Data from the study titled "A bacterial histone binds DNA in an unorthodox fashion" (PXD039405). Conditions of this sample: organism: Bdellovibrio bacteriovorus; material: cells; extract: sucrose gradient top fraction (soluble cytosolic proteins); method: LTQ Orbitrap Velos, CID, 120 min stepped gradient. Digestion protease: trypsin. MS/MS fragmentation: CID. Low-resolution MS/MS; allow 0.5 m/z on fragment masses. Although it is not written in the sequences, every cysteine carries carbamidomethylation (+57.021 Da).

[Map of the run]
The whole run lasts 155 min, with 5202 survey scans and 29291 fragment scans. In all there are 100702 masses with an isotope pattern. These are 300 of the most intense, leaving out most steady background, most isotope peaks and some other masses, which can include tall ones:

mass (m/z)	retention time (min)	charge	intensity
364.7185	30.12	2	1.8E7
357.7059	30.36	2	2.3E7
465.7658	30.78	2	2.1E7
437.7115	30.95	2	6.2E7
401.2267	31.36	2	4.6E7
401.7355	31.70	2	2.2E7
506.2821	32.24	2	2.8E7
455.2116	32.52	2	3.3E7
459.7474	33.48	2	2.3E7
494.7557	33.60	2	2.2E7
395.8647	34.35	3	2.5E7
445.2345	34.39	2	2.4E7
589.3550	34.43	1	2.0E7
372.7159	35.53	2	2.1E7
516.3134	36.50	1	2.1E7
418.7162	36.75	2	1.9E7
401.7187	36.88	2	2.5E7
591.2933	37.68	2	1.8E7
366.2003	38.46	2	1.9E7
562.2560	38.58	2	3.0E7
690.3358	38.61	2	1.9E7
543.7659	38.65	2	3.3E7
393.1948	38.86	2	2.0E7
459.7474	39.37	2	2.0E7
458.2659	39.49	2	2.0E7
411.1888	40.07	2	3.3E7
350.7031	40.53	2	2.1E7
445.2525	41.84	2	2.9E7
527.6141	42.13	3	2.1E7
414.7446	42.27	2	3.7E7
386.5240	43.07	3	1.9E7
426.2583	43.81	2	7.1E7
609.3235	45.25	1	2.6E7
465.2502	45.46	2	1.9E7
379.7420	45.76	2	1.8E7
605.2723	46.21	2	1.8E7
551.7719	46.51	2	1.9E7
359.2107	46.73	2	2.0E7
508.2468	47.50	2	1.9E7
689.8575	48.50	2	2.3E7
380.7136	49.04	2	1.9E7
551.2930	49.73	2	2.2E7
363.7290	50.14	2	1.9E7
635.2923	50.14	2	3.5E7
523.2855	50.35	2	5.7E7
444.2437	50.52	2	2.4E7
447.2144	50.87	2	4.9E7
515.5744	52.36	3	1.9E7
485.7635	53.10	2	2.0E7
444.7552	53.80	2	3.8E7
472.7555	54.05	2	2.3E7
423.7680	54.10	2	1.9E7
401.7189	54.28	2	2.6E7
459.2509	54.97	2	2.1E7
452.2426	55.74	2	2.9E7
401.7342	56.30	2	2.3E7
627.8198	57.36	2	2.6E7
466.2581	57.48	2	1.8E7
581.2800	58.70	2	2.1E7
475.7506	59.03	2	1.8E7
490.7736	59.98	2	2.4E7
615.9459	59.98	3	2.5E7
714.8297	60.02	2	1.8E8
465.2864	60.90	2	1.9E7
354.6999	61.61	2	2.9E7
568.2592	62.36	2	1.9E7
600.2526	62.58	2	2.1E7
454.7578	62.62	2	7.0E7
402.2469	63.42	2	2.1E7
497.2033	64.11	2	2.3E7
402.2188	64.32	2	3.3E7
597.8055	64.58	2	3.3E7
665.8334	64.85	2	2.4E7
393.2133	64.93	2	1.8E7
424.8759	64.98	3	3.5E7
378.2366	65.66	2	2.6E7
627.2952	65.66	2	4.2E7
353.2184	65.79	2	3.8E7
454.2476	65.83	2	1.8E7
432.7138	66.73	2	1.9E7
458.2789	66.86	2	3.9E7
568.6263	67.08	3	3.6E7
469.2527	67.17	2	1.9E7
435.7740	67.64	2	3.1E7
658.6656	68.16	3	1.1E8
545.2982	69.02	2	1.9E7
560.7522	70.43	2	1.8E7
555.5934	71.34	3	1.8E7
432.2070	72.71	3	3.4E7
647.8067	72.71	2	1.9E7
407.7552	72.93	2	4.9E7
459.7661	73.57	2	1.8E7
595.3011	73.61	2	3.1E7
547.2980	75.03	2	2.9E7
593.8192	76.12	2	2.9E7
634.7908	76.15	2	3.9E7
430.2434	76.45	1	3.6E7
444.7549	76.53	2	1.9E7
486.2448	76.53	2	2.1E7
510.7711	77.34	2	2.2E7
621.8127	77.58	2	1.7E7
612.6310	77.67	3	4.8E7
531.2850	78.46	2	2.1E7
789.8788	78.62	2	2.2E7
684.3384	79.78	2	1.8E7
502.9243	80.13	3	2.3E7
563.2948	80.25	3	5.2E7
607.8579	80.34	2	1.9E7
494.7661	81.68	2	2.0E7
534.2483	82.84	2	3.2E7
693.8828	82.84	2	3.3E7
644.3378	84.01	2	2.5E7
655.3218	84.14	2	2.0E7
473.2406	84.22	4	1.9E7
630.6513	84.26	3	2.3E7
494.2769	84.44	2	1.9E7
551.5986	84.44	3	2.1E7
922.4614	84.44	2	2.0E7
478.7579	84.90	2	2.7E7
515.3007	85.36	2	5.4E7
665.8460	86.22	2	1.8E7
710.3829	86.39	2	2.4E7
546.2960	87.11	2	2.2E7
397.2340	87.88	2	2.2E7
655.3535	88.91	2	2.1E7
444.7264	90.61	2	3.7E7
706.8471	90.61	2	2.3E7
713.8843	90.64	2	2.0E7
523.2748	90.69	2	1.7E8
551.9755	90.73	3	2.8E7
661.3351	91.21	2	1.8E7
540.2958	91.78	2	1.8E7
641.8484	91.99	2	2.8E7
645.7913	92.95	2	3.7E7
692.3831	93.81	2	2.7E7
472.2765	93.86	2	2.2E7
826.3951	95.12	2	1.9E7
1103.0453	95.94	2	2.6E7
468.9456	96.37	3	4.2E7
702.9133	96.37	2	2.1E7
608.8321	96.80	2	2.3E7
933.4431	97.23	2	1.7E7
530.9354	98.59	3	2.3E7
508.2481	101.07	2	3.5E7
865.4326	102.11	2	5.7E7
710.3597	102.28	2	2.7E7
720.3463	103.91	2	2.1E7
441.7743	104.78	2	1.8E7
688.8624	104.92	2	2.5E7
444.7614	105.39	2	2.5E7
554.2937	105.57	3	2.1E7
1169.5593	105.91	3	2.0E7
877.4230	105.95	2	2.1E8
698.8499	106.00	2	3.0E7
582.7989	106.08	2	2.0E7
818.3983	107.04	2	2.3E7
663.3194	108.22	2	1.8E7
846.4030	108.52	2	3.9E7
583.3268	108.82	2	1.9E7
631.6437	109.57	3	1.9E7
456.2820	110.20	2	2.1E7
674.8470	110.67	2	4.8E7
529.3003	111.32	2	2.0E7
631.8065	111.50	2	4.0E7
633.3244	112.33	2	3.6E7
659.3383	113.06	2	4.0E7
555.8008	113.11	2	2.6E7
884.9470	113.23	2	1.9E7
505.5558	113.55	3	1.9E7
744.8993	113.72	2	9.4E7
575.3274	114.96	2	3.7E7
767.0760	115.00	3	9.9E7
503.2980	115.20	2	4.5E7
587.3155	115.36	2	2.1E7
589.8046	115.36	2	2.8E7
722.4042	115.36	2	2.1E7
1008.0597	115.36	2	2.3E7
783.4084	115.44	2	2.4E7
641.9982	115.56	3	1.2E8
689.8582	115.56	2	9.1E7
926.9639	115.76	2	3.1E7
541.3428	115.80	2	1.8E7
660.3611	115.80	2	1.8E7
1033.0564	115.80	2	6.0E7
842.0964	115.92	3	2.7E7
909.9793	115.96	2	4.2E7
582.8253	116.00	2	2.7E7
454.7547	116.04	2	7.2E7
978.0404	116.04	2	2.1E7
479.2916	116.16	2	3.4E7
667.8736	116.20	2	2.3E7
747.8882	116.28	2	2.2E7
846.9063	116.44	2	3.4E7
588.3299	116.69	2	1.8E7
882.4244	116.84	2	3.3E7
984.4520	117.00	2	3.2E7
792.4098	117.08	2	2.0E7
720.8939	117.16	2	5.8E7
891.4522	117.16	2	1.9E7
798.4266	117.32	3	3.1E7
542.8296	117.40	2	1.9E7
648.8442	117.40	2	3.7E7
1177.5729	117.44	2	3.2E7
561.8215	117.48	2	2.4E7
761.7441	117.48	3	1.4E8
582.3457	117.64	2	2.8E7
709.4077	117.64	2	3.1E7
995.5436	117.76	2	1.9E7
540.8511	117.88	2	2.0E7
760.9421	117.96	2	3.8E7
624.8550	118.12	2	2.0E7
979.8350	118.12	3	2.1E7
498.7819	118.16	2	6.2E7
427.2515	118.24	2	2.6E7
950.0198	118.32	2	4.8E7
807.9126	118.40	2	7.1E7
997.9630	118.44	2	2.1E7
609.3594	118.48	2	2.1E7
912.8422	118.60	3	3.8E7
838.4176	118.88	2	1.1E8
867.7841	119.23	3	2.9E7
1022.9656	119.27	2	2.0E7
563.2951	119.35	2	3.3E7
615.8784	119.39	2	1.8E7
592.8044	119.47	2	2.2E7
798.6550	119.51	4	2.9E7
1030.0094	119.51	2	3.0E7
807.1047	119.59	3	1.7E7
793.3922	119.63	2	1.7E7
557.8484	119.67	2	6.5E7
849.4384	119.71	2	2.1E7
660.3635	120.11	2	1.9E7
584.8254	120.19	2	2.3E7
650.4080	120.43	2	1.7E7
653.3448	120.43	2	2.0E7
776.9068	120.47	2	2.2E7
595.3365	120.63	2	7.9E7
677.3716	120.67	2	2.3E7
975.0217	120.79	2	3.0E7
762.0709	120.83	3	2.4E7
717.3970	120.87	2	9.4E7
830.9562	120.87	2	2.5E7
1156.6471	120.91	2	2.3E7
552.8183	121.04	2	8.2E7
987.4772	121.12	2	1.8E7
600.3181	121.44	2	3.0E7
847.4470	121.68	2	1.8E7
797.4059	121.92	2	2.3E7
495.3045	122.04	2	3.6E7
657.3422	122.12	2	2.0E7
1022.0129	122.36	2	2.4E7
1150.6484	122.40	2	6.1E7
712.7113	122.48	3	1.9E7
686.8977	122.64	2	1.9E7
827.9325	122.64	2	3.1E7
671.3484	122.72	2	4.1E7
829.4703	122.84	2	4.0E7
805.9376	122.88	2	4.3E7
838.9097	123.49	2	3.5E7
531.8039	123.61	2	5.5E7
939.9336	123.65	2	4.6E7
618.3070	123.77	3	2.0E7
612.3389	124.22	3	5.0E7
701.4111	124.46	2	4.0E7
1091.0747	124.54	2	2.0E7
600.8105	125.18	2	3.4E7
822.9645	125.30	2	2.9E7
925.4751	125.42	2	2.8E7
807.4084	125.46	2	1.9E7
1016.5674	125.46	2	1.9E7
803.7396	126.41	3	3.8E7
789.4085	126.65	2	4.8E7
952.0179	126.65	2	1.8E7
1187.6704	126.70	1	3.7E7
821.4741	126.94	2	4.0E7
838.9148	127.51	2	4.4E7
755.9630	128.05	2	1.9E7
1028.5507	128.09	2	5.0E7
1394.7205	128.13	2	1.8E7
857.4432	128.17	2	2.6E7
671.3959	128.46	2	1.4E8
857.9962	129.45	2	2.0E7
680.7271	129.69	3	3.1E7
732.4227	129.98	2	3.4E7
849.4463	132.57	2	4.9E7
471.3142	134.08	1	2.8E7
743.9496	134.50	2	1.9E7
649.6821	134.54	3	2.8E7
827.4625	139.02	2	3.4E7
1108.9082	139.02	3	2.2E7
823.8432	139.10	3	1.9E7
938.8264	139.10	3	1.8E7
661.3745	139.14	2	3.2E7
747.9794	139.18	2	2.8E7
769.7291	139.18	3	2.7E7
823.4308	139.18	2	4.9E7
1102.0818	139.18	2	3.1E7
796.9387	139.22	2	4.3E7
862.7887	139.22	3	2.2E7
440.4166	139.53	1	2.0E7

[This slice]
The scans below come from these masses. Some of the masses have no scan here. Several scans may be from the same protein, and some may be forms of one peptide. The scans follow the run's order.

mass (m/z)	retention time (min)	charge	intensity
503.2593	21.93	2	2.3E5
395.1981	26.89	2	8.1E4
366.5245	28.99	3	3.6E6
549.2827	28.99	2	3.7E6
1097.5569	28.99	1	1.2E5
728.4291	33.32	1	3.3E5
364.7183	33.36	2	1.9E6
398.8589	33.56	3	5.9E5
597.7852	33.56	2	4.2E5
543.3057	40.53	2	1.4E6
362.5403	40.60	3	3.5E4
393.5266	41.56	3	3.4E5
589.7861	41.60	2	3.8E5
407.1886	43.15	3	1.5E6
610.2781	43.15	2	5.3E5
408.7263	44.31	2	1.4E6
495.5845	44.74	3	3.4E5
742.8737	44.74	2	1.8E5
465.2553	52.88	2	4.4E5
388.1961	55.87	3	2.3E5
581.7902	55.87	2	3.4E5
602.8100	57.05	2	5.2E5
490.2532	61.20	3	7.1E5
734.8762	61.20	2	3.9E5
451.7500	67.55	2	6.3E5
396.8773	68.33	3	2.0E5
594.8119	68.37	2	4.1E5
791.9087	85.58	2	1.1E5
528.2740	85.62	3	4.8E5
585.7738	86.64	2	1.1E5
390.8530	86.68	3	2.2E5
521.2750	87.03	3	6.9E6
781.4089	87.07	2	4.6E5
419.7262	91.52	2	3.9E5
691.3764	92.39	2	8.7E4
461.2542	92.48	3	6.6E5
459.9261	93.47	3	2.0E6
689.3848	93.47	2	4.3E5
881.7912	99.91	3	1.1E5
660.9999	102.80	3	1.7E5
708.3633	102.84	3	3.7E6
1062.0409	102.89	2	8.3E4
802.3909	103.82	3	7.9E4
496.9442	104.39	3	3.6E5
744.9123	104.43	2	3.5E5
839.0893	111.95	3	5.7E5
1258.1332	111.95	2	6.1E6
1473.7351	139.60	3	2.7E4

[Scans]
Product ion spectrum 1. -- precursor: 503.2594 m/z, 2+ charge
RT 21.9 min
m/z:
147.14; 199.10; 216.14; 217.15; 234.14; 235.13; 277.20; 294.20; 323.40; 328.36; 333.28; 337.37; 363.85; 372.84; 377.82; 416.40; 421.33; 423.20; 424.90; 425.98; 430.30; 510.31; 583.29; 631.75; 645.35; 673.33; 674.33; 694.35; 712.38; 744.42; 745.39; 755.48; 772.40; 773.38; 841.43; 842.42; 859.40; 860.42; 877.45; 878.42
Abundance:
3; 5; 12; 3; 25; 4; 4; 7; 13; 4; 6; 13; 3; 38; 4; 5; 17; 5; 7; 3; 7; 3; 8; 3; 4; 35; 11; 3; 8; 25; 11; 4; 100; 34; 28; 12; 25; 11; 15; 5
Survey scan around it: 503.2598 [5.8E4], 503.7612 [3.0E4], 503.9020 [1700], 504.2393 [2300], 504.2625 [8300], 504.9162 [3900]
Peptide matches:
1) HRESYVSK - 99%
Annotated peaks:
147.14 y(1)
234.14 y(2)
333.28 y(3)
583.29 y(5)
712.38 y(6)
294.20 b(2)
423.20 b(3)
510.31 b(4)
673.33 b(5)
337.37 b(5)^2
772.40 b(6)
859.40 b(7)
216.14 y(2)-H2O
694.35 y(6)-H2O
277.20 b(2)-NH3
755.48 b(6)-NH3
841.43 b(7)-H2O
421.33 b(7)-H2O^2
645.35 a(5)
744.42 a(6)
674.33 b(5) iso1
773.38 b(6) iso1
860.42 b(7) iso1

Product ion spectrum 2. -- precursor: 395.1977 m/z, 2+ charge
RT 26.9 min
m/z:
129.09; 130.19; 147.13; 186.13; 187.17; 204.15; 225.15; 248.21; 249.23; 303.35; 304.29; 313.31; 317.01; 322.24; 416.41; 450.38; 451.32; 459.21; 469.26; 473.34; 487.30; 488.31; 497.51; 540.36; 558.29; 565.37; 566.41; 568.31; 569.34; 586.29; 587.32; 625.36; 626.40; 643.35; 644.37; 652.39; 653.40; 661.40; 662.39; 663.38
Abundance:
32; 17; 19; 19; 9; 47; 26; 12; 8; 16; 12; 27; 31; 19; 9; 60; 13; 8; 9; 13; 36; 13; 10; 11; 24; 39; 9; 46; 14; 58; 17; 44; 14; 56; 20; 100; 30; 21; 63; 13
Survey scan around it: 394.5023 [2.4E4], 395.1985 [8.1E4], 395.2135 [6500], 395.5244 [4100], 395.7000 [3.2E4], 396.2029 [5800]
Peptide matches:
1) HSDFVGK - 99%
Annotated peaks:
147.13 y(1)
204.15 y(2)
303.35 y(3)
450.38 y(4)
565.37 y(5)
652.39 y(6)
225.15 b(2)
487.30 b(4)
586.29 b(5)
643.35 b(6)
129.09 y(1)-H2O
186.13 y(2)-H2O
469.26 b(4)-H2O
568.31 b(5)-H2O
625.36 b(6)-H2O
459.21 a(4)
558.29 a(5)
322.24 b(3)-H2O or b(6)^2
451.32 y(4) iso1
488.31 b(4) iso1
566.41 y(5) iso1
569.34 b(5)-H2O iso1
587.32 b(5) iso1
626.40 b(6)-H2O iso1
644.37 b(6) iso1
653.40 y(6) iso1

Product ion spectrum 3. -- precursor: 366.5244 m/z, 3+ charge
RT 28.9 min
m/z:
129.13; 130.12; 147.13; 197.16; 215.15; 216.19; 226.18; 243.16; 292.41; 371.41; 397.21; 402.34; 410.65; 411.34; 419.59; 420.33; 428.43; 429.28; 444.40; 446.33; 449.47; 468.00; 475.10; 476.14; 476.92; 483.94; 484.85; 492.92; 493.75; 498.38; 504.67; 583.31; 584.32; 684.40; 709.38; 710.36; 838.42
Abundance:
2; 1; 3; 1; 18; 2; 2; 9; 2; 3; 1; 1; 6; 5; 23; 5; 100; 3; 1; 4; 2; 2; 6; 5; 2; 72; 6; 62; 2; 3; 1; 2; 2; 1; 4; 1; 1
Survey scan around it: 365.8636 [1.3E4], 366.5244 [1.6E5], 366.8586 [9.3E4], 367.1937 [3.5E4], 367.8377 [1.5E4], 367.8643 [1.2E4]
Peptide matches:
1) IENGTHIADK - 99%
Annotated peaks:
147.13 y(1)
446.33 y(4)
583.31 y(5)
684.40 y(6)
371.41 y(7)^2
428.43 y(8)^2
492.92 y(9)^2
243.16 b(2)
129.13 y(1)-H2O
483.94 y(9)-H2O^2
215.15 a(2)
419.59 y(8)-H2O^2 or y(8)-NH3^2

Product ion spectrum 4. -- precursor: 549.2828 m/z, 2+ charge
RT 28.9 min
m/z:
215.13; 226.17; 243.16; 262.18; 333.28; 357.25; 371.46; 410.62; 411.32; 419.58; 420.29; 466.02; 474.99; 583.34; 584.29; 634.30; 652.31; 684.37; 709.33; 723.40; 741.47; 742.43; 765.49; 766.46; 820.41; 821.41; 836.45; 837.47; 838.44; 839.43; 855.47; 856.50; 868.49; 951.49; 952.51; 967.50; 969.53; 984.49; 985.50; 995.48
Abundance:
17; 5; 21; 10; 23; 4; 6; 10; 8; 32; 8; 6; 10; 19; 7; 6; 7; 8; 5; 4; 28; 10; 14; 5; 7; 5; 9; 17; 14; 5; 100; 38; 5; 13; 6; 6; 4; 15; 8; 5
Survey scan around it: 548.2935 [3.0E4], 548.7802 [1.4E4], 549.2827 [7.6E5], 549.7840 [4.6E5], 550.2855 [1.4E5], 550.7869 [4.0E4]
Same neutral mass as scan 3, in a different charge state and at about the same time. Shared peaks include that scan's b(2), y(5), y(6) and y(7)^2.
Peptide matches:
1) IENGTHIADK - 99%
Annotated peaks:
262.18 y(2)
333.28 y(3)
583.34 y(5)
684.37 y(6)
741.47 y(7)
371.46 y(7)^2
855.47 y(8)
984.49 y(9)
243.16 b(2)
357.25 b(3)
652.31 b(6)
765.49 b(7)
836.45 b(8)
951.49 b(9)
723.40 y(7)-H2O
837.47 y(8)-H2O
419.58 y(8)-H2O^2
967.50 y(9)-NH3
226.17 b(2)-NH3
634.30 b(6)-H2O
215.13 a(2)
584.29 y(5) iso1
742.43 y(7) iso1
766.46 b(7) iso1
856.50 y(8) iso1
952.51 b(9) iso1
985.50 y(9) iso1

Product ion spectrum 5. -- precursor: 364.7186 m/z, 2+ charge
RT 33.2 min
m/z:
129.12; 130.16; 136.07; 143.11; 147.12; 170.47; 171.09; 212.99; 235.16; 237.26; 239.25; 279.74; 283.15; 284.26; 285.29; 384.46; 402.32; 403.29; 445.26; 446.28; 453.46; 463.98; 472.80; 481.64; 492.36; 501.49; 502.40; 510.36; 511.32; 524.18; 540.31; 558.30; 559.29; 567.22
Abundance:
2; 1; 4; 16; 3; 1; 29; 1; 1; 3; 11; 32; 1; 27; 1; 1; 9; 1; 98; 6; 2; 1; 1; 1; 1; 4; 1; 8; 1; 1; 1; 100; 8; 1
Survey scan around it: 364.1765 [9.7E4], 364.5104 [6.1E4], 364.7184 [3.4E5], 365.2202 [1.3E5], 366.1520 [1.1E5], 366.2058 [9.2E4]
Peptide matches:
1) AVLPSNK - 85%
2) something else - 15%
Annotated peaks:
147.12 y(1)
445.26 y(4)
558.30 y(5)
279.74 y(5)^2
171.09 b(2)
284.26 b(3)
129.12 y(1)-H2O
143.11 a(2)
446.28 y(4) iso1
559.29 y(5) iso1

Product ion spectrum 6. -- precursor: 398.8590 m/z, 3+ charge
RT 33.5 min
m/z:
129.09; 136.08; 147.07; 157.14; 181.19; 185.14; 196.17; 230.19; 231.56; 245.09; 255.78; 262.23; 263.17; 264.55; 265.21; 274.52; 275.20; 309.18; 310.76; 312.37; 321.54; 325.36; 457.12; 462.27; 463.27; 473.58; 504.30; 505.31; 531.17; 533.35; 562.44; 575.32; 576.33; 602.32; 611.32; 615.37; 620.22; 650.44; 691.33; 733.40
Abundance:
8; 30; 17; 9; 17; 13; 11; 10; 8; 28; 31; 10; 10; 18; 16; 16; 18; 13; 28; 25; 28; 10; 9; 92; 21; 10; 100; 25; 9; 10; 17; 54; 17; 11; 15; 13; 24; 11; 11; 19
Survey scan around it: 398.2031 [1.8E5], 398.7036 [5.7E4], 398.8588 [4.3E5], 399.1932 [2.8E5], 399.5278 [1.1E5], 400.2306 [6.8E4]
Peptide matches:
1) AM[Oxidation]HTYLAPM[Oxidation]K - 99%
Annotated peaks:
147.07 y(1)
196.17 y(3)^2
462.27 y(4)
575.32 y(5)
562.44 y(9)^2
457.12 b(4)
620.22 b(5)
310.76 b(5)^2
733.40 b(6)
129.09 y(1)-H2O
136.08 Imm-Y
463.27 y(4) iso1
576.33 y(5) iso1

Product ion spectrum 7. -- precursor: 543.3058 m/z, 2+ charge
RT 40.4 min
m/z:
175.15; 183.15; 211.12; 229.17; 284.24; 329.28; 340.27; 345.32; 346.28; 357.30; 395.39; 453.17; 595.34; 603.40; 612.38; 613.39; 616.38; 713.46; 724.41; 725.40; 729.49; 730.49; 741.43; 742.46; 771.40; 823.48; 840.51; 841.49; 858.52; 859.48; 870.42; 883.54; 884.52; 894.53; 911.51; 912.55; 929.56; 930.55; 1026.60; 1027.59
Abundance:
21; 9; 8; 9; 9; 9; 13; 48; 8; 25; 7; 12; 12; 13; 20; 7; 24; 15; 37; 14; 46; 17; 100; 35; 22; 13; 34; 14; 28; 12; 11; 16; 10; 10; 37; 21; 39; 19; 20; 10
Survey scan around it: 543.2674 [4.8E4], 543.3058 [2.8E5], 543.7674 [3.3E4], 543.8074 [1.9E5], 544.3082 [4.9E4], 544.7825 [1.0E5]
Peptide matches:
1) RAELAAEVAR - 99%
Annotated peaks:
175.15 y(1)
345.32 y(3)
616.38 y(6)
729.49 y(7)
858.52 y(8)
929.56 y(9)
357.30 b(3)
612.38 b(6)
741.43 b(7)
840.51 b(8)
911.51 b(9)
229.17 y(2)-NH3
211.12 b(2)-NH3
340.27 b(3)-NH3
453.17 b(4)-NH3
595.34 b(6)-NH3
724.41 b(7)-NH3
823.48 b(8)-NH3
894.53 b(9)-NH3
329.28 a(3)
713.46 a(7)
883.54 a(9)
613.39 b(6) iso1
725.40 b(7)-NH3 iso1
730.49 y(7) iso1
742.46 b(7) iso1
859.48 y(8) iso1
930.55 y(9) iso1

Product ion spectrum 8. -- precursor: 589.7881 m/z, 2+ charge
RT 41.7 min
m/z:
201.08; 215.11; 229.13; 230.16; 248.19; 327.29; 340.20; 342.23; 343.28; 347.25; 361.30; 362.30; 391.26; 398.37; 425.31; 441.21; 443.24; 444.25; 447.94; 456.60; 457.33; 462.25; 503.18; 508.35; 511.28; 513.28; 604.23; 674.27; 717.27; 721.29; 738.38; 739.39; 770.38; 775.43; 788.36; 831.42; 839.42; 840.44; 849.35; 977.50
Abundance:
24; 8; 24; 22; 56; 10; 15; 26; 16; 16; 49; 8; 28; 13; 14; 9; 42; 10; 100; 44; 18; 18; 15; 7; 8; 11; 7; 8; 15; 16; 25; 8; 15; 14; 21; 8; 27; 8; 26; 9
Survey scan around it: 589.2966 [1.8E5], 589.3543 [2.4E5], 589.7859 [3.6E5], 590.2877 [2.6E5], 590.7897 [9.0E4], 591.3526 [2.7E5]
Compared with scan 6, the neutral mass is about 15.99 Da lighter. Shared peaks include that scan's y(4). Moved by the same mass: scan 6's b(4) to 441.21, b(5) to 604.23, b(6) to 717.27.
Peptide matches:
1) AMHTYLAPM[Oxidation]K - 99%
Annotated peaks:
391.26 y(3)
462.25 y(4)
738.38 y(6)
839.42 y(7)
340.20 b(3)
441.21 b(4)
604.23 b(5)
717.27 b(6)
788.36 b(7)
443.24 b(8)^2
770.38 b(7)-H2O
739.39 y(6) iso1
840.44 y(7) iso1

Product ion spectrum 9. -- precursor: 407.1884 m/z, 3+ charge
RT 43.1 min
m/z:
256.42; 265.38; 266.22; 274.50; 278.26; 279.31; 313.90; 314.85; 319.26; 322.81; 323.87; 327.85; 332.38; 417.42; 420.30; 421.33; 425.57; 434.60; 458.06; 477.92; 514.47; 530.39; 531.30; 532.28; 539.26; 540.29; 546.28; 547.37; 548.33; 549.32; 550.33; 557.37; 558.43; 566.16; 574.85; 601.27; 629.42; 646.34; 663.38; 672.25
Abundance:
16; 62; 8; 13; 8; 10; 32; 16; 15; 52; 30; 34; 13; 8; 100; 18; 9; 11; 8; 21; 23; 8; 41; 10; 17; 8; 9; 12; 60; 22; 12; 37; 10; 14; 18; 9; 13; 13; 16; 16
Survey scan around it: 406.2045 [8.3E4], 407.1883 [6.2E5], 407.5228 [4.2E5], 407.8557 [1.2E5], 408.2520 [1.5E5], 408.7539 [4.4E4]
Peptide matches:
1) ANHSFDQLCK - 99%
Annotated peaks:
420.30 y(3)
548.33 y(4)
663.38 y(5)
332.38 y(5)^2
574.85 y(9)^2
557.37 b(5)
279.31 b(5)^2
672.25 b(6)
327.85 b(6)-H2O^2
421.33 y(3) iso1
549.32 y(4) iso1
558.43 b(5) iso1

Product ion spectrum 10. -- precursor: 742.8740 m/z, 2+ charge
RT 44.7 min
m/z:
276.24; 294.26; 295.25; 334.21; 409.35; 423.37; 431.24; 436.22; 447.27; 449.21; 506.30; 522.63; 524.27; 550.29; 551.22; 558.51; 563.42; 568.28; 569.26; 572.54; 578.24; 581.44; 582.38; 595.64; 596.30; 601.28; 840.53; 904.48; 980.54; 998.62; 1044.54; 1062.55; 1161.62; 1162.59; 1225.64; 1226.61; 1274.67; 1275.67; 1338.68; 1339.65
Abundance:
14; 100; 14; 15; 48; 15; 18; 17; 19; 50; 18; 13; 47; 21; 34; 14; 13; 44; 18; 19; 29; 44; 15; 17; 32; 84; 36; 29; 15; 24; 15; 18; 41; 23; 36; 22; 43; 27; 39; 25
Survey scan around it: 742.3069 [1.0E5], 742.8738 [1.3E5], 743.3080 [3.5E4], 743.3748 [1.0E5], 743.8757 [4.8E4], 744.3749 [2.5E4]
Peptide matches:
1) LREQM[Oxidation]TEGTYLK - 90%
Annotated peaks:
423.37 y(3)
524.27 y(4)
581.44 y(5)
904.48 b(7)
1062.55 b(9)
1225.64 b(10)
1338.68 b(11)
506.30 y(4)-H2O
563.42 y(5)-H2O
1044.54 b(9)-H2O
582.38 y(5) iso1
1226.61 b(10) iso1
1339.65 b(11) iso1

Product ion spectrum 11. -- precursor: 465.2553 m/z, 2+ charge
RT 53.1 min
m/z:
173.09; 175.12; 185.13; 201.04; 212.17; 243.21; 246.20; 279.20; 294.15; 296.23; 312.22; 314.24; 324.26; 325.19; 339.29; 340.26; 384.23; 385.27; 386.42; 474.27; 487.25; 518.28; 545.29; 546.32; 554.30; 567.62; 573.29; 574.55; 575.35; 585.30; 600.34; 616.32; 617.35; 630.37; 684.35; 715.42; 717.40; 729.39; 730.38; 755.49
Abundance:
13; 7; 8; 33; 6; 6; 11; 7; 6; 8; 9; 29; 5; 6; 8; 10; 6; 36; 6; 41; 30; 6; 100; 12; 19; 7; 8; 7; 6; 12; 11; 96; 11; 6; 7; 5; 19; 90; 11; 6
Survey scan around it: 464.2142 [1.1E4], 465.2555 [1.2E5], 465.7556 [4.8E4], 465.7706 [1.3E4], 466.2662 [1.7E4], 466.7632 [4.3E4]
Against scan 7, the neutral mass is about 156.10 Da lighter. The peaks in common include scan 7's y(1), y(6) and y(7). Moved by the same mass: that scan's b(3) to 201.04 (b(2) here), b(7) to 585.30 (b(6) here), b(8) to 684.35 (b(7) here), b(9) to 755.49 (b(8) here).
Peptide matches:
1) AELAAEVAR - 99%
Annotated peaks:
175.12 y(1)
246.20 y(2)
474.27 y(4)
545.29 y(5)
616.32 y(6)
729.39 y(7)
201.04 b(2)
314.24 b(3)
385.27 b(4)
585.30 b(6)
684.35 b(7)
755.49 b(8)
296.23 b(3)-H2O
173.09 a(2)
386.42 b(4) iso1
546.32 y(5) iso1
617.35 y(6) iso1
730.38 y(7) iso1

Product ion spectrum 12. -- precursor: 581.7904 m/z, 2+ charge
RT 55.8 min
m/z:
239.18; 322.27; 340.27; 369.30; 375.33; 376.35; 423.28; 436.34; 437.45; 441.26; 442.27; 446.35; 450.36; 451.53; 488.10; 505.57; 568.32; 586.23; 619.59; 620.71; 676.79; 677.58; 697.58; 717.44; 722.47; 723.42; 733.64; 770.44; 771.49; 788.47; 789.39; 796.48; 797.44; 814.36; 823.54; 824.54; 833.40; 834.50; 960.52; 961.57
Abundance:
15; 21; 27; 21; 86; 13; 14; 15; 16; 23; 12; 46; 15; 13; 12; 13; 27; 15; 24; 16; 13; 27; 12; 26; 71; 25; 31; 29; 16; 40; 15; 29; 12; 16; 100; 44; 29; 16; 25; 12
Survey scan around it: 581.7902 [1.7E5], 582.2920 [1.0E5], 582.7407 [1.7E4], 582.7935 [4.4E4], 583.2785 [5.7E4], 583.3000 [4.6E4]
Compared with scan 8, this peptide measures about 16.00 Da lighter. Recurring here: scan 8's b(3), b(4), b(6) and b(7). Moved by the same mass: scan 8's y(3) to 375.33, y(4) to 446.35, y(6) to 722.47, y(7) to 823.54.
Peptide matches:
1) AMHTYLAPMK - 99%
Annotated peaks:
375.33 y(3)
446.35 y(4)
722.47 y(6)
823.54 y(7)
960.52 y(8)
340.27 b(3)
441.26 b(4)
717.44 b(6)
788.47 b(7)
322.27 b(3)-H2O
423.28 b(4)-H2O
770.44 b(7)-H2O
376.35 y(3) iso1
723.42 y(6) iso1
771.49 b(7)-H2O iso1
789.39 b(7) iso1
824.54 y(7) iso1
961.57 y(8) iso1

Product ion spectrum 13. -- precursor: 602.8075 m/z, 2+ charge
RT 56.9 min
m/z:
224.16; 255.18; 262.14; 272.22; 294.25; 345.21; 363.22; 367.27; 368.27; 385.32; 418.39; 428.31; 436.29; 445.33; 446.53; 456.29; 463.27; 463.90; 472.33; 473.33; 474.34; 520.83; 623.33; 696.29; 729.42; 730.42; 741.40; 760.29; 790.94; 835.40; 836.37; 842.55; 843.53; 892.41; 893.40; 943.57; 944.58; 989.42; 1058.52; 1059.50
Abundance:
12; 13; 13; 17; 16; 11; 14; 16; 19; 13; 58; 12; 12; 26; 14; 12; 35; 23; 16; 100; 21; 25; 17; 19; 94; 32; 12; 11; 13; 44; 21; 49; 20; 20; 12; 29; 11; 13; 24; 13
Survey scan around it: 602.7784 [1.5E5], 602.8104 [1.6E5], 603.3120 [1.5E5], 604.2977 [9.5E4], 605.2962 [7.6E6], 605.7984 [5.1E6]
Peptide matches:
1) M[Oxidation]NTLFHNALK - 90%
Annotated peaks:
445.33 y(4)
729.42 y(6)
842.55 y(7)
943.57 y(8)
472.33 y(8)^2
262.14 b(2)
363.22 b(3)
623.33 b(5)
760.29 b(6)
473.33 b(8)^2
1058.52 b(9)
428.31 y(4)-NH3
463.27 y(8)-H2O^2
345.21 b(3)-H2O
730.42 y(6) iso1
843.53 y(7) iso1
944.58 y(8) iso1
1059.50 b(9) iso1

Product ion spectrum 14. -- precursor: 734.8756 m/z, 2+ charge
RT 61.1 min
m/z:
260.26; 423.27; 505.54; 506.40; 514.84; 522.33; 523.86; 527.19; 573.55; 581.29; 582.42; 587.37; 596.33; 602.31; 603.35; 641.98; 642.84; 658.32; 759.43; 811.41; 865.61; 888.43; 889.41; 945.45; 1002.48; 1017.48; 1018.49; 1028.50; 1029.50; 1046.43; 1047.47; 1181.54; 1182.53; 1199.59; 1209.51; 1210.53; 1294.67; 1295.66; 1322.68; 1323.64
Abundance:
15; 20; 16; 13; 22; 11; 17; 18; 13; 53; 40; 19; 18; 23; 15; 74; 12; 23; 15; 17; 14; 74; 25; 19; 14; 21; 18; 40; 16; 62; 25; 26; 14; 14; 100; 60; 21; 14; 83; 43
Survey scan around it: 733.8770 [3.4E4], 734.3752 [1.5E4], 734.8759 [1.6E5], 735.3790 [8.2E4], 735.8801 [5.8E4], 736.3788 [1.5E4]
Against scan 10, this peptide measures about 16.00 Da lighter. The peaks in common include scan 10's y(3) and y(5). Shifted by that mass: that scan's b(7) to 888.43, b(9) to 1046.43, b(10) to 1209.51, b(11) to 1322.68.
Peptide matches:
1) LREQMTEGTYLK - 99%
Annotated peaks:
260.26 y(2)
423.27 y(3)
581.29 y(5)
811.41 y(7)
1199.59 y(10)
527.19 b(4)
658.32 b(5)
759.43 b(6)
888.43 b(7)
945.45 b(8)
1046.43 b(9)
523.86 b(9)^2
1209.51 b(10)
1322.68 b(11)
1028.50 b(9)-H2O
1294.67 a(11)
1181.54 y(10)-H2O or a(10)
889.41 b(7) iso1
1029.50 b(9)-H2O iso1
1047.47 b(9) iso1
1210.53 b(10) iso1
1323.64 b(11) iso1

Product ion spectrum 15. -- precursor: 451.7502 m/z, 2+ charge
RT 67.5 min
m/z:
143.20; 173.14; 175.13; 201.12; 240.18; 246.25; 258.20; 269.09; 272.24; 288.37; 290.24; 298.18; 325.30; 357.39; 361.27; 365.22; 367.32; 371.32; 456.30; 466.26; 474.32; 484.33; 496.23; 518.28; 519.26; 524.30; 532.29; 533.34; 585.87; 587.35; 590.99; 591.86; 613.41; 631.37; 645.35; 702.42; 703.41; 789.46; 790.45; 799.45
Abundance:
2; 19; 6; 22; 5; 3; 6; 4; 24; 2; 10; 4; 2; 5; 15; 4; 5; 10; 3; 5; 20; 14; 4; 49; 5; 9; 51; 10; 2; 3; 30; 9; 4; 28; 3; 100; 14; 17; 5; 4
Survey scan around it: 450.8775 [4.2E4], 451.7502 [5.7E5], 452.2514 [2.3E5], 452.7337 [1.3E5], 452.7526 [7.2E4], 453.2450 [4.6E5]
Peptide matches:
1) ISGILEDR - 99%
Annotated peaks:
175.13 y(1)
290.24 y(2)
532.29 y(4)
645.35 y(5)
702.42 y(6)
789.46 y(7)
201.12 b(2)
258.20 b(3)
371.32 b(4)
484.33 b(5)
613.41 b(6)
272.24 y(2)-H2O
240.18 b(3)-H2O
466.26 b(5)-H2O
173.14 a(2)
533.34 y(4) iso1
703.41 y(6) iso1
790.45 y(7) iso1

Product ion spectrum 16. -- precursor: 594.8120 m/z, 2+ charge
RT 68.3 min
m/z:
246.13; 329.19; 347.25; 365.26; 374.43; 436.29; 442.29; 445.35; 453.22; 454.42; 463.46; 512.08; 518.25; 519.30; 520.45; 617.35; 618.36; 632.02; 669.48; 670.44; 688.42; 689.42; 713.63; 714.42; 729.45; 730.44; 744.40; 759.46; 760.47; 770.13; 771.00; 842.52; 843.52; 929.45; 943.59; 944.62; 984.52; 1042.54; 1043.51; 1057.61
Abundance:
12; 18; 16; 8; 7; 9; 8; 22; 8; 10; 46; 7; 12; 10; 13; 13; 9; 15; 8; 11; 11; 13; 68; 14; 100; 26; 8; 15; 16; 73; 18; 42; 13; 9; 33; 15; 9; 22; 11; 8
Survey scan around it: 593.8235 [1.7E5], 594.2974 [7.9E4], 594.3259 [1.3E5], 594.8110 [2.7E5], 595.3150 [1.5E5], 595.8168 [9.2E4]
Against scan 13, this peptide measures about 15.99 Da lighter. Shared peaks include scan 13's y(4), y(6), y(7) and y(8). Moved by the same mass: scan 13's b(2) to 246.13, b(3) to 347.25, b(6) to 744.40, b(9) to 1042.54.
Peptide matches:
1) MNTLFHNALK - 99%
Annotated peaks:
445.35 y(4)
729.45 y(6)
365.26 y(6)^2
842.52 y(7)
943.59 y(8)
1057.61 y(9)
246.13 b(2)
347.25 b(3)
744.40 b(6)
929.45 b(8)
1042.54 b(9)
463.46 y(8)-H2O^2
520.45 y(9)-H2O^2
329.19 b(3)-H2O
442.29 b(4)-H2O
730.44 y(6) iso1
843.52 y(7) iso1
944.62 y(8) iso1
1043.51 b(9) iso1

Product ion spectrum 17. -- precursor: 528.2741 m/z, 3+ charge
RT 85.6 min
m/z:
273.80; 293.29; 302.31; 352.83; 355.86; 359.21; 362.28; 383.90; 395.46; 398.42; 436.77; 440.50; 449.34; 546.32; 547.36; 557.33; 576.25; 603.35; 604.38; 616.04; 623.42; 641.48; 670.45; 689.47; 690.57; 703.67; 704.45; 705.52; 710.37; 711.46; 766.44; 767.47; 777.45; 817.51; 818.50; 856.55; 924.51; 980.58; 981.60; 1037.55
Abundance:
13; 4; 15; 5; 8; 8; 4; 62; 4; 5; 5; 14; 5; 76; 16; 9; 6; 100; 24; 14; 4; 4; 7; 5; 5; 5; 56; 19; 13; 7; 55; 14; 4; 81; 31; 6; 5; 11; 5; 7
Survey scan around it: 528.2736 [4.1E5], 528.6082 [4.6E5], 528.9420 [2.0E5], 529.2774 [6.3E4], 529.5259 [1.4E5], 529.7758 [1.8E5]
Peptide matches:
1) KGEELFLYGPSGTGK - 99%
Annotated peaks:
362.28 y(4)
449.34 y(5)
546.32 y(6)
273.80 y(6)^2
603.35 y(7)
302.31 y(7)^2
766.44 y(8)
383.90 y(8)^2
440.50 y(9)^2
557.33 b(5)
704.45 b(6)
352.83 b(6)^2
817.51 b(7)
980.58 b(8)
1037.55 b(9)
293.29 y(7)-H2O^2
547.36 y(6) iso1
604.38 y(7) iso1
705.52 b(6) iso1
767.47 y(8) iso1
818.50 b(7) iso1
981.60 b(8) iso1

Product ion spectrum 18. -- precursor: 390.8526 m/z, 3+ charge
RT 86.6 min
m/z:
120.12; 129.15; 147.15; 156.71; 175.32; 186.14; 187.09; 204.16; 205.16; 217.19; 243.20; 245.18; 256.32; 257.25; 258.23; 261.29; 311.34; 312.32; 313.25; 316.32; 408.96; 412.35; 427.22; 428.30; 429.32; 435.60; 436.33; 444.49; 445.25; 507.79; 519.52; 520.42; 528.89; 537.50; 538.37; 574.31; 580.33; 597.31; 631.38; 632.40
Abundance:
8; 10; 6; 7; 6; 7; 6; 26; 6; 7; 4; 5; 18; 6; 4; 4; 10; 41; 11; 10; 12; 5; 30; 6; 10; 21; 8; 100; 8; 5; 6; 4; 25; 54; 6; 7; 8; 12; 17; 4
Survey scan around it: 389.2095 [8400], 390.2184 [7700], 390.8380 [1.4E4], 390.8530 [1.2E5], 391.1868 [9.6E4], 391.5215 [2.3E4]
Peptide matches:
1) PWAGQGFDHR - 99%
Annotated peaks:
312.32 y(2)
156.71 y(2)^2
427.22 y(3)
574.31 y(4)
631.38 y(5)
316.32 y(5)^2
408.96 y(7)^2
444.49 y(8)^2
537.50 y(9)^2
412.35 b(4)
597.31 b(6)
580.33 b(6)-NH3
120.12 Imm-F
428.30 y(3) iso1
632.40 y(5) iso1

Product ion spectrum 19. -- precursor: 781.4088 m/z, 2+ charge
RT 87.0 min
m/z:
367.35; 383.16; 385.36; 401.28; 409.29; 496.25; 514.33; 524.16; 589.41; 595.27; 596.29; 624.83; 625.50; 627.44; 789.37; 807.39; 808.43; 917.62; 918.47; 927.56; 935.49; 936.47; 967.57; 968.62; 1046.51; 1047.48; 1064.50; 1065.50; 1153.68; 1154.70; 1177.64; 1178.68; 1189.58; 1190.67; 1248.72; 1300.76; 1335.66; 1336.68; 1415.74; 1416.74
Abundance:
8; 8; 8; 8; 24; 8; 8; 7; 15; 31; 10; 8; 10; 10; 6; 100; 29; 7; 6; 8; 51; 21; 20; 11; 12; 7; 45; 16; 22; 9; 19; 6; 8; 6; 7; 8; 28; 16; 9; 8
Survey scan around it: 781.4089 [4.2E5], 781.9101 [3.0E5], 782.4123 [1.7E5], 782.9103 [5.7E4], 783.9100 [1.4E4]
Peptide matches:
1) LISALEKPDADFDK - 99%
Annotated peaks:
409.29 y(3)
524.16 y(4)
595.27 y(5)
807.39 y(7)
935.49 y(8)
1064.50 y(9)
1177.64 y(10)
589.41 y(10)^2
1248.72 y(11)
624.83 y(11)^2
1335.66 y(12)
385.36 b(4)
627.44 b(6)
967.57 b(9)
1153.68 b(11)
1300.76 b(12)
1415.74 b(13)
789.37 y(7)-H2O
917.62 y(8)-H2O
1046.51 y(9)-H2O
367.35 b(4)-H2O
596.29 y(5) iso1
808.43 y(7) iso1
936.47 y(8) iso1
968.62 b(9) iso1
1065.50 y(9) iso1
1154.70 b(11) iso1
1178.68 y(10) iso1
1336.68 y(12) iso1
1416.74 b(13) iso1

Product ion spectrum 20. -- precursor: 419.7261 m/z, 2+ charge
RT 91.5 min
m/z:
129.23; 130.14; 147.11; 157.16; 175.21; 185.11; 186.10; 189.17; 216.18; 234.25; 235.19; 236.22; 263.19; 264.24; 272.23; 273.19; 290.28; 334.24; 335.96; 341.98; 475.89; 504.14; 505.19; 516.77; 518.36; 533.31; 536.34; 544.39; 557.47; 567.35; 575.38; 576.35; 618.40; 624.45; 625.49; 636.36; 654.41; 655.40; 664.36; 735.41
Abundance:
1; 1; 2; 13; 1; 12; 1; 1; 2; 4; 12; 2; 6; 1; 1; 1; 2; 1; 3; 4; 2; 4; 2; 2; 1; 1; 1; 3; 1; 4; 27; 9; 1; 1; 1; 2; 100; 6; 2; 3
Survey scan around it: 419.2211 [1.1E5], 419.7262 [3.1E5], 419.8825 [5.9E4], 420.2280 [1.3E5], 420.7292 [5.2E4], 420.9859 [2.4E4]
Peptide matches:
1) AISSWFK - 35%
2) something else - 65%
Annotated peaks:
567.35 y(4)
654.41 y(5)
185.11 b(2)
157.16 a(2)
664.36 a(6)
655.40 y(5) iso1

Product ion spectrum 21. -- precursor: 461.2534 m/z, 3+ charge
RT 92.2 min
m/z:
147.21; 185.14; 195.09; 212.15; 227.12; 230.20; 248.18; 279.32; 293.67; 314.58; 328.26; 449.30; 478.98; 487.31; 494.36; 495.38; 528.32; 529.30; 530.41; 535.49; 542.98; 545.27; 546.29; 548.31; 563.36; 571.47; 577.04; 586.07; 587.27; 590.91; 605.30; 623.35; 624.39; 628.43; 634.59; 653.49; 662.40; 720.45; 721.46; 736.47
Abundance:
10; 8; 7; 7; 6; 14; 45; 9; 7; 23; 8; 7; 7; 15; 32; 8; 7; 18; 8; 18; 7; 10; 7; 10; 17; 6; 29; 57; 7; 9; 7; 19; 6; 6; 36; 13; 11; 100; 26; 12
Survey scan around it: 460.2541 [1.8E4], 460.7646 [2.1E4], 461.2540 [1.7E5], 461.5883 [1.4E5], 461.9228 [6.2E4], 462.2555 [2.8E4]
Peptide matches:
1) NPTLHVPEFTVK - 98%
Annotated peaks:
147.21 y(1)
494.36 y(4)
623.35 y(5)
720.45 y(6)
478.98 y(8)^2
535.49 y(9)^2
586.07 y(10)^2
634.59 y(11)^2
212.15 b(2)
563.36 b(5)
662.40 b(6)
605.30 y(5)-H2O
577.04 y(10)-H2O^2
195.09 b(2)-NH3
545.27 b(5)-H2O
495.38 y(4) iso1
624.39 y(5) iso1
721.46 y(6) iso1

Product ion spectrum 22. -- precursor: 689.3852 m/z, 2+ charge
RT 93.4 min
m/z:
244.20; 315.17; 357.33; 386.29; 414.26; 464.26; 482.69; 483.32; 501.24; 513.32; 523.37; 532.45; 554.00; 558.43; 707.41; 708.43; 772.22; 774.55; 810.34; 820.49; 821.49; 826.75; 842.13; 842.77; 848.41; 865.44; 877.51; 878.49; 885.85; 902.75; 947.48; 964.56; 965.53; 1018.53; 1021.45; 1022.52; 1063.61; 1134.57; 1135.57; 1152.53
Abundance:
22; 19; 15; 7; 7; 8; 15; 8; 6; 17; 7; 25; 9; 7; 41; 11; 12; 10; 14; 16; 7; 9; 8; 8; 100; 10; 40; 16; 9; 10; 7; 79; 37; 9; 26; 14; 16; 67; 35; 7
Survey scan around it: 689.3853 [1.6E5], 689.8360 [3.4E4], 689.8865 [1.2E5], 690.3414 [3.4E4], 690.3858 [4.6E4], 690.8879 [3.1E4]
Peptide matches:
1) AGWVSGLGHGVLPK - 99%
Annotated peaks:
244.20 y(2)
357.33 y(3)
513.32 y(5)
707.41 y(7)
820.49 y(8)
877.51 y(9)
964.56 y(10)
482.69 y(10)^2
1063.61 y(11)
532.45 y(11)^2
315.17 b(3)
414.26 b(4)
501.24 b(5)
558.43 b(6)
865.44 b(9)
1021.45 b(11)
1134.57 b(12)
947.48 y(10)-NH3
523.37 y(11)-H2O^2
483.32 b(5)-H2O
386.29 a(4)
708.43 y(7) iso1
821.49 y(8) iso1
878.49 y(9) iso1
965.53 y(10) iso1
1022.52 b(11) iso1
1135.57 b(12) iso1

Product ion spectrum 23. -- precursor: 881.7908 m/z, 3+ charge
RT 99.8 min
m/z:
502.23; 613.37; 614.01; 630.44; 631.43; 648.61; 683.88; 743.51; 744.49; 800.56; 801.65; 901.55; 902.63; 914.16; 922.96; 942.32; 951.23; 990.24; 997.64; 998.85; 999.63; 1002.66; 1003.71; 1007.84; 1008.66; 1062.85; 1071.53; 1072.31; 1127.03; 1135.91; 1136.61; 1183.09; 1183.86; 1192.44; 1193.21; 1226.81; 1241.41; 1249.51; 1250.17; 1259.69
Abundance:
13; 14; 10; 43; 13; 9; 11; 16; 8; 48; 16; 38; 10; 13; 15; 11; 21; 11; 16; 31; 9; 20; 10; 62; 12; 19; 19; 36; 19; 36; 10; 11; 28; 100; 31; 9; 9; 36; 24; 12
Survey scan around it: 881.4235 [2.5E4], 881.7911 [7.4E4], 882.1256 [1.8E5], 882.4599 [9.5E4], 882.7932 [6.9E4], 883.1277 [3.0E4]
Peptide matches:
1) KVADLNNEISAASAEQTTGIQQINK - 99%
Annotated peaks:
630.44 y(5)
743.51 y(6)
800.56 y(7)
901.55 y(8)
1002.66 y(9)
1259.69 y(11)
997.64 b(9)
1226.81 b(12)
614.01 b(12)^2
951.23 b(19)^2
1007.84 b(20)^2
1071.53 b(21)^2
1135.91 b(22)^2
1192.44 b(23)^2
1249.51 b(24)^2
648.61 b(13)-H2O^2
683.88 b(14)-H2O^2
1062.85 b(21)-H2O^2
502.23 y(4) or y(9)^2
631.43 y(5) iso1
744.49 y(6) iso1
801.65 y(7) iso1
902.63 y(8) iso1
1003.71 y(9) iso1

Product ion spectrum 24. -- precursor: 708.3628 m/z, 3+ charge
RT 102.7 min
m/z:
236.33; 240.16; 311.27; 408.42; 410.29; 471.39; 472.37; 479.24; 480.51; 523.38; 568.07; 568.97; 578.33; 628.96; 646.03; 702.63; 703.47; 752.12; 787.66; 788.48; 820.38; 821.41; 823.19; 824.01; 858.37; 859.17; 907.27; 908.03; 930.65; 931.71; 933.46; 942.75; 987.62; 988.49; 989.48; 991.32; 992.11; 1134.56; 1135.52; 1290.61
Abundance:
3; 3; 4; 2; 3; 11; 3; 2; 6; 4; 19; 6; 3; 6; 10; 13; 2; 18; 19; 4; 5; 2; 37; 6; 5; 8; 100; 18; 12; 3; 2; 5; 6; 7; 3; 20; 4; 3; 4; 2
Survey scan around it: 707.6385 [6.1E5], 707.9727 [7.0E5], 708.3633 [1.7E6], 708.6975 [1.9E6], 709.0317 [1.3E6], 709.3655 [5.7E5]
Peptide matches:
1) AAPAPAAAVIPFDTDEDPRAK - 99%
Annotated peaks:
471.39 y(4)
236.33 y(4)^2
1290.61 y(11)
646.03 y(11)^2
752.12 y(13)^2
787.66 y(14)^2
823.19 y(15)^2
858.37 y(16)^2
907.27 y(17)^2
942.75 y(18)^2
628.96 y(18)^3
991.32 y(19)^2
240.16 b(3)
311.27 b(4)
479.24 b(6)
930.65 b(11)
472.37 y(4) iso1

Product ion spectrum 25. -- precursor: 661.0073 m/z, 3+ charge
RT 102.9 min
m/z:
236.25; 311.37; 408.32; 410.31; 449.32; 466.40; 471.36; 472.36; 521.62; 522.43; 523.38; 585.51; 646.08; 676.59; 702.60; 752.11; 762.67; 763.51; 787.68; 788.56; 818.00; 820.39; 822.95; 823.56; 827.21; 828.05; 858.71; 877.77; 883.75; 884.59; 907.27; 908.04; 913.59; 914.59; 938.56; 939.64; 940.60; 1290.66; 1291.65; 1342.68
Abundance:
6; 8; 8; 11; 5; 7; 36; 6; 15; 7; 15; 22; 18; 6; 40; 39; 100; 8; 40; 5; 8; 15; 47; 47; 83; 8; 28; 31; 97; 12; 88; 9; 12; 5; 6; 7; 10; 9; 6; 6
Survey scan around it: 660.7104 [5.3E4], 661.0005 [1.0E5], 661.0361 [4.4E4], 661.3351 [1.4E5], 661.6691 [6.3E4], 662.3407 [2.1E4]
Against scan 24, this peptide measures about 142.07 Da lighter. Recurring here: scan 24's y(4)^2, y(11), y(11)^2, y(13)^2, y(14)^2, y(15)^2, y(16)^2 and y(17)^2.
Peptide matches:
1) PAPAAAVIPFDTDEDPRAK - 99%
Annotated peaks:
471.36 y(4)
236.25 y(4)^2
466.40 y(8)^2
1290.66 y(11)
646.08 y(11)^2
702.60 y(12)^2
752.11 y(13)^2
787.68 y(14)^2
822.95 y(15)^2
858.71 y(16)^2
907.27 y(17)^2
408.32 b(5)
913.59 y(8)-H2O
472.36 y(4) iso1
914.59 y(8)-H2O iso1
1291.65 y(11) iso1

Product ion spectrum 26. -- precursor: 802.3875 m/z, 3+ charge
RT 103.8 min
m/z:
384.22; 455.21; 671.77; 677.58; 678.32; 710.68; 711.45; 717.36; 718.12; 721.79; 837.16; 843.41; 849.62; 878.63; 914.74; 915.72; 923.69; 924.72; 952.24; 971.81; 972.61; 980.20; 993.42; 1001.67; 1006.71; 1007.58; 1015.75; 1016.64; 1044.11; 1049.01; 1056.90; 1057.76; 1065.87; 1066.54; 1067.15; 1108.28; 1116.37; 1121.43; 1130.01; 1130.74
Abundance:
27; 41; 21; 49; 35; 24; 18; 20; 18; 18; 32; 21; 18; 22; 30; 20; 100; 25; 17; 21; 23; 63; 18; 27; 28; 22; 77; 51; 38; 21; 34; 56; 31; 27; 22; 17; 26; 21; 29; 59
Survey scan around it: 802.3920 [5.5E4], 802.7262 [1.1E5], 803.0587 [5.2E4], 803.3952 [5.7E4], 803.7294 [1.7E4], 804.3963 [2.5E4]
Peptide matches:
1) ELDAREEELNRMETELATQK - 75%
2) something else - 25%
Annotated peaks:
717.36 y(12)^2
721.79 y(18)^3
843.41 b(7)
972.61 b(8)
678.32 b(11)^2
923.69 b(15)^2
980.20 b(16)^2
1015.75 b(17)^2
1065.87 b(18)^2
1006.71 b(17)-H2O^2

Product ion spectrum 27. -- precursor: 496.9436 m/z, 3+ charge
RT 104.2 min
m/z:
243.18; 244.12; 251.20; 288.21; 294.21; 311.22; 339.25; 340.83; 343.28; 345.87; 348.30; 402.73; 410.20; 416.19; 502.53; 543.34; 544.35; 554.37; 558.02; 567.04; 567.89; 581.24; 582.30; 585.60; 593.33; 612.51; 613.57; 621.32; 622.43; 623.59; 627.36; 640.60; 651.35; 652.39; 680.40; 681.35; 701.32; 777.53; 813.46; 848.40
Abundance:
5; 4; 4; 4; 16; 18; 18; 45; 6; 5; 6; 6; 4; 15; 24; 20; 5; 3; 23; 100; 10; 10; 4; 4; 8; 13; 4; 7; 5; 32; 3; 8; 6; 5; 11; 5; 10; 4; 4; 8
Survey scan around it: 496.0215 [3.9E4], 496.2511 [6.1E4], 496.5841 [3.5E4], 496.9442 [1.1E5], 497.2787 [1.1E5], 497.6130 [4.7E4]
Peptide matches:
1) ENIELPLHLSPAR - 99%
Annotated peaks:
343.28 y(3)
543.34 y(5)
340.83 y(6)^2
502.53 y(9)^2
567.04 y(10)^2
623.59 y(11)^2
416.19 y(11)^3
558.02 y(10)-H2O^2
339.25 b(3)-H2O
581.24 b(5)-H2O
680.40 y(6) or y(12)^2
544.35 y(5) iso1

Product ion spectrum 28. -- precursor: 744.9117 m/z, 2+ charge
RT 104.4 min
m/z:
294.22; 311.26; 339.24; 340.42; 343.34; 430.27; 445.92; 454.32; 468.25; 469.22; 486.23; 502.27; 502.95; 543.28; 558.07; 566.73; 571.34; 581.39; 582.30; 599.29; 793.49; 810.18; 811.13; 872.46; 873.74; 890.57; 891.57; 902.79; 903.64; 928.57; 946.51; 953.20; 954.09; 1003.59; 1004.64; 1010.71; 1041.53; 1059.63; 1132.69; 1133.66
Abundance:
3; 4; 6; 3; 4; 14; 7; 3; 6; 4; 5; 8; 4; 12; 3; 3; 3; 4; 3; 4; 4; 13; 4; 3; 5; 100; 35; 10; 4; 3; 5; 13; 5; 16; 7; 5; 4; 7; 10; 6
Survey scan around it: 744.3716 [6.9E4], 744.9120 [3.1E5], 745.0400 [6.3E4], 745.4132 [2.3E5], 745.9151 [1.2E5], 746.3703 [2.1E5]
The same neutral mass as scan 27, at another charge and at about the same time. The peaks in common include scan 27's y(3), y(5) and y(9)^2.
Peptide matches:
1) ENIELPLHLSPAR - 99%
Annotated peaks:
343.34 y(3)
430.27 y(4)
543.28 y(5)
793.49 y(7)
890.57 y(8)
445.92 y(8)^2
1003.59 y(9)
502.27 y(9)^2
1132.69 y(10)
486.23 b(4)
599.29 b(5)
946.51 b(8)
1059.63 b(9)
872.46 y(8)-H2O
339.24 b(3)-H2O
468.25 b(4)-H2O
581.39 b(5)-H2O
928.57 b(8)-H2O
1041.53 b(9)-H2O
571.34 a(5)
891.57 y(8) iso1
1004.64 y(9) iso1
1133.66 y(10) iso1

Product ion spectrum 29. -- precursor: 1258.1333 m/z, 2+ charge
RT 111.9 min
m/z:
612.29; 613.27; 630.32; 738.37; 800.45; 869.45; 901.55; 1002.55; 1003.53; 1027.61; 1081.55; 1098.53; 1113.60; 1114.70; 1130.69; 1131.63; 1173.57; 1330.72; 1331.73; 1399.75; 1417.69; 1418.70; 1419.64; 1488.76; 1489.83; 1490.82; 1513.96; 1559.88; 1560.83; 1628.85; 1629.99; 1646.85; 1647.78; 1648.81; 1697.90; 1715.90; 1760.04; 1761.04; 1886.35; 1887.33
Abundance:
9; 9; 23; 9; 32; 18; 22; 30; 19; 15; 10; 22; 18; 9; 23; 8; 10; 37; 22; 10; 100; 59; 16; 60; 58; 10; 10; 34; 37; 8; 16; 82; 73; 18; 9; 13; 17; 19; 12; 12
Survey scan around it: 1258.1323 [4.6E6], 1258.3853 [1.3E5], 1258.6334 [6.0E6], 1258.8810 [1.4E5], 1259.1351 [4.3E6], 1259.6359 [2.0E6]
Relative to scan 23, this peptide measures about 128.10 Da lighter. The peaks in common include that scan's y(5), y(7), y(8) and y(9). Shifted by that mass: scan 23's b(9) to 869.45 (b(8) here), b(12) to 1098.53 (b(11) here).
Peptide matches:
1) VADLNNEISAASAEQTTGIQQINK - 99%
Annotated peaks:
630.32 y(5)
800.45 y(7)
901.55 y(8)
1002.55 y(9)
1130.69 y(10)
1330.72 y(12)
1417.69 y(13)
1488.76 y(14)
1559.88 y(15)
1646.85 y(16)
1760.04 y(17)
1173.57 y(22)^2
869.45 b(8)
1027.61 b(10)
1098.53 b(11)
1715.90 b(17)
612.29 y(5)-H2O
613.27 y(5)-NH3
1113.60 y(10)-NH3
1399.75 y(13)-H2O
1628.85 y(16)-H2O
738.37 b(7)-H2O
1081.55 b(11)-NH3
1697.90 b(17)-H2O
1003.53 y(9) iso1
1114.70 y(10)-NH3 iso1
1131.63 y(10) iso1
1331.73 y(12) iso1
1418.70 y(13) iso1
1489.83 y(14) iso1
1560.83 y(15) iso1
1647.78 y(16) iso1
1761.04 y(17) iso1

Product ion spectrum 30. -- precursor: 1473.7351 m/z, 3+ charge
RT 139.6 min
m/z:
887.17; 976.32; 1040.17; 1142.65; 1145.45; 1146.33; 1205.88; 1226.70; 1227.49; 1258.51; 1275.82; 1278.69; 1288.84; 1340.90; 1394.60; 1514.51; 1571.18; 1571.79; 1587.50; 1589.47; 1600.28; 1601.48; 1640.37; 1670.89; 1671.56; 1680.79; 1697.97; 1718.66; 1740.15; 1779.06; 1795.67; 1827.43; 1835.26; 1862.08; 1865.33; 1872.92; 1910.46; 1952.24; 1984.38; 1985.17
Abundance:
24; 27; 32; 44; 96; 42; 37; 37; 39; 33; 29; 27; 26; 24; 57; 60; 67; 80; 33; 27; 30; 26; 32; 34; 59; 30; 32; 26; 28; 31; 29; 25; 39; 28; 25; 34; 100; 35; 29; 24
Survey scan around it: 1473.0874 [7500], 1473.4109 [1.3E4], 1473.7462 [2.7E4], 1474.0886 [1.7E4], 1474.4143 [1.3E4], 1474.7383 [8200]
Peptide matches:
1) GPVAEFDFDVSILFSDILYPLEALGM[Oxidation]GLEYTDHGPQLGFK as its M+2 isotope - 55%
2) something else - 45%
Annotated peaks:
1040.17 y(19)^2
1145.45 y(21)^2
1226.70 y(22)^2
1514.51 y(27)^2
1571.18 y(28)^2
1670.89 y(30)^2
1865.33 b(34)^2
1827.43 b(33)-H2O^2

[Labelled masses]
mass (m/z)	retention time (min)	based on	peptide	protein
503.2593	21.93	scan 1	HRESYVSK	Chemotaxis protein (Q6MQ24)
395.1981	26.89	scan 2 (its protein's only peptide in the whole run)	HSDFVGK	rimO (rests on one peptide)
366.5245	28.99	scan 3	IENGTHIADK	Chemotaxis protein (Q6MQ24)
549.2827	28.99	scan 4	IENGTHIADK	Chemotaxis protein (Q6MQ24)
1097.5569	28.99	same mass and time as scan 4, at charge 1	IENGTHIADK	Chemotaxis protein (Q6MQ24)
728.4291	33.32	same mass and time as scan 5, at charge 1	AVLPSNK	hemE
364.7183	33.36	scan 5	AVLPSNK	hemE
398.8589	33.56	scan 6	AM[Oxidation]HTYLAPM[Oxidation]K	hemE
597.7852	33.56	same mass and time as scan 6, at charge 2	AM[Oxidation]HTYLAPM[Oxidation]K	hemE
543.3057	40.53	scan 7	RAELAAEVAR	hemE
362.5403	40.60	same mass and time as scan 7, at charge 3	RAELAAEVAR	hemE
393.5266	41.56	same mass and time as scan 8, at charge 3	AMHTYLAPM[Oxidation]K	hemE
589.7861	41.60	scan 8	AMHTYLAPM[Oxidation]K	hemE
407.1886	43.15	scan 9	ANHSFDQLCK	hemE
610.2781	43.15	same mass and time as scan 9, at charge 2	ANHSFDQLCK	hemE
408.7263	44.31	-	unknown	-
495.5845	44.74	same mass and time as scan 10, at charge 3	LREQM[Oxidation]TEGTYLK	Chemotaxis protein (Q6MQ24)
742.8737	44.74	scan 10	LREQM[Oxidation]TEGTYLK	Chemotaxis protein (Q6MQ24)
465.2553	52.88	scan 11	AELAAEVAR	hemE
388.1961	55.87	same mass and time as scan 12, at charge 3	AMHTYLAPMK	hemE
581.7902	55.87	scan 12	AMHTYLAPMK	hemE
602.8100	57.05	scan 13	M[Oxidation]NTLFHNALK	hemE
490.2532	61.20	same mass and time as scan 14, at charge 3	LREQMTEGTYLK	Chemotaxis protein (Q6MQ24)
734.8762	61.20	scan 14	LREQMTEGTYLK	Chemotaxis protein (Q6MQ24)
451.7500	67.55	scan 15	ISGILEDR	Magnesium transporter MgtE intracellular domain-containing protein (Q6MHY5)
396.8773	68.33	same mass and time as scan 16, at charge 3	MNTLFHNALK	hemE
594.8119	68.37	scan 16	MNTLFHNALK	hemE
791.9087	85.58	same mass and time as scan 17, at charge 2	KGEELFLYGPSGTGK	ABC-type antimicrobial peptide transporter, ATPase component (Q6MNW9)
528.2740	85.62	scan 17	KGEELFLYGPSGTGK	ABC-type antimicrobial peptide transporter, ATPase component (Q6MNW9)
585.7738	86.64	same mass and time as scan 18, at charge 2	PWAGQGFDHR	hemE
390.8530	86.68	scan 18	PWAGQGFDHR	hemE
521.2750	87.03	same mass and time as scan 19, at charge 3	LISALEKPDADFDK	Chemotaxis protein (Q6MQ24)
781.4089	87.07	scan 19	LISALEKPDADFDK	Chemotaxis protein (Q6MQ24)
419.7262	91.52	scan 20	AISSWFK (only a guess)	Chemotaxis protein (Q6MQ24), if the peptide is right
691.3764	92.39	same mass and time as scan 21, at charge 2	NPTLHVPEFTVK	ABC-type antimicrobial peptide transporter, ATPase component (Q6MNW9)
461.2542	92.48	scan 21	NPTLHVPEFTVK	ABC-type antimicrobial peptide transporter, ATPase component (Q6MNW9)
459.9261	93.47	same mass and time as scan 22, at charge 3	AGWVSGLGHGVLPK	hemE
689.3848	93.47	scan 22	AGWVSGLGHGVLPK	hemE
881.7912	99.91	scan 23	KVADLNNEISAASAEQTTGIQQINK	Chemotaxis protein (Q6MQ24)
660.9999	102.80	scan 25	PAPAAAVIPFDTDEDPRAK	Chemotaxis protein (Q6MQ24)
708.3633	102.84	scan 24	AAPAPAAAVIPFDTDEDPRAK	Chemotaxis protein (Q6MQ24)
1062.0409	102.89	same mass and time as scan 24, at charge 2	AAPAPAAAVIPFDTDEDPRAK	Chemotaxis protein (Q6MQ24)
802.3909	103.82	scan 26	ELDAREEELNRMETELATQK (uncertain)	Magnesium transporter MgtE intracellular domain-containing protein (Q6MHY5), if the peptide is right
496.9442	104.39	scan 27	ENIELPLHLSPAR	ABC-type antimicrobial peptide transporter, ATPase component (Q6MNW9)
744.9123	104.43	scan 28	ENIELPLHLSPAR	ABC-type antimicrobial peptide transporter, ATPase component (Q6MNW9)
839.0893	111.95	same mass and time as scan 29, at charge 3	VADLNNEISAASAEQTTGIQQINK	Chemotaxis protein (Q6MQ24)
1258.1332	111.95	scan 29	VADLNNEISAASAEQTTGIQQINK	Chemotaxis protein (Q6MQ24)
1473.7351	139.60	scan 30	GPVAEFDFDVSILFSDILYPLEALGM[Oxidation]GLEYTDHGPQLGFK as its M+2 isotope (uncertain)	hemE, if the peptide is right

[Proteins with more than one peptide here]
- Scans 1, 3, 4, 10, 14, 19, 23, 24, 25 and 29: 8 peptides of Chemotaxis protein (Bd0663, Q6MQ24). These scans cover residues 83-90, 135-160, 389-398, 412-436 and 522-542 of its 549 residues. Scan 20 may belong here too.
- Scans 5, 6, 7, 8, 9, 11, 12, 13, 16, 18 and 22: 8 peptides of uroporphyrinogen decarboxylase (hemE, Q6MHT6). These scans cover residues 1-10, 37-56, 127-133, 248-257, 291-300 and 308-321 of its 339 residues. Scan 30 may belong here too.
- Scans 17, 21, 27 and 28: 3 peptides of ABC-type antimicrobial peptide transporter, ATPase component (Bd1111, Q6MNW9). These scans cover residues 21-47 and 105-117 of its 229 residues.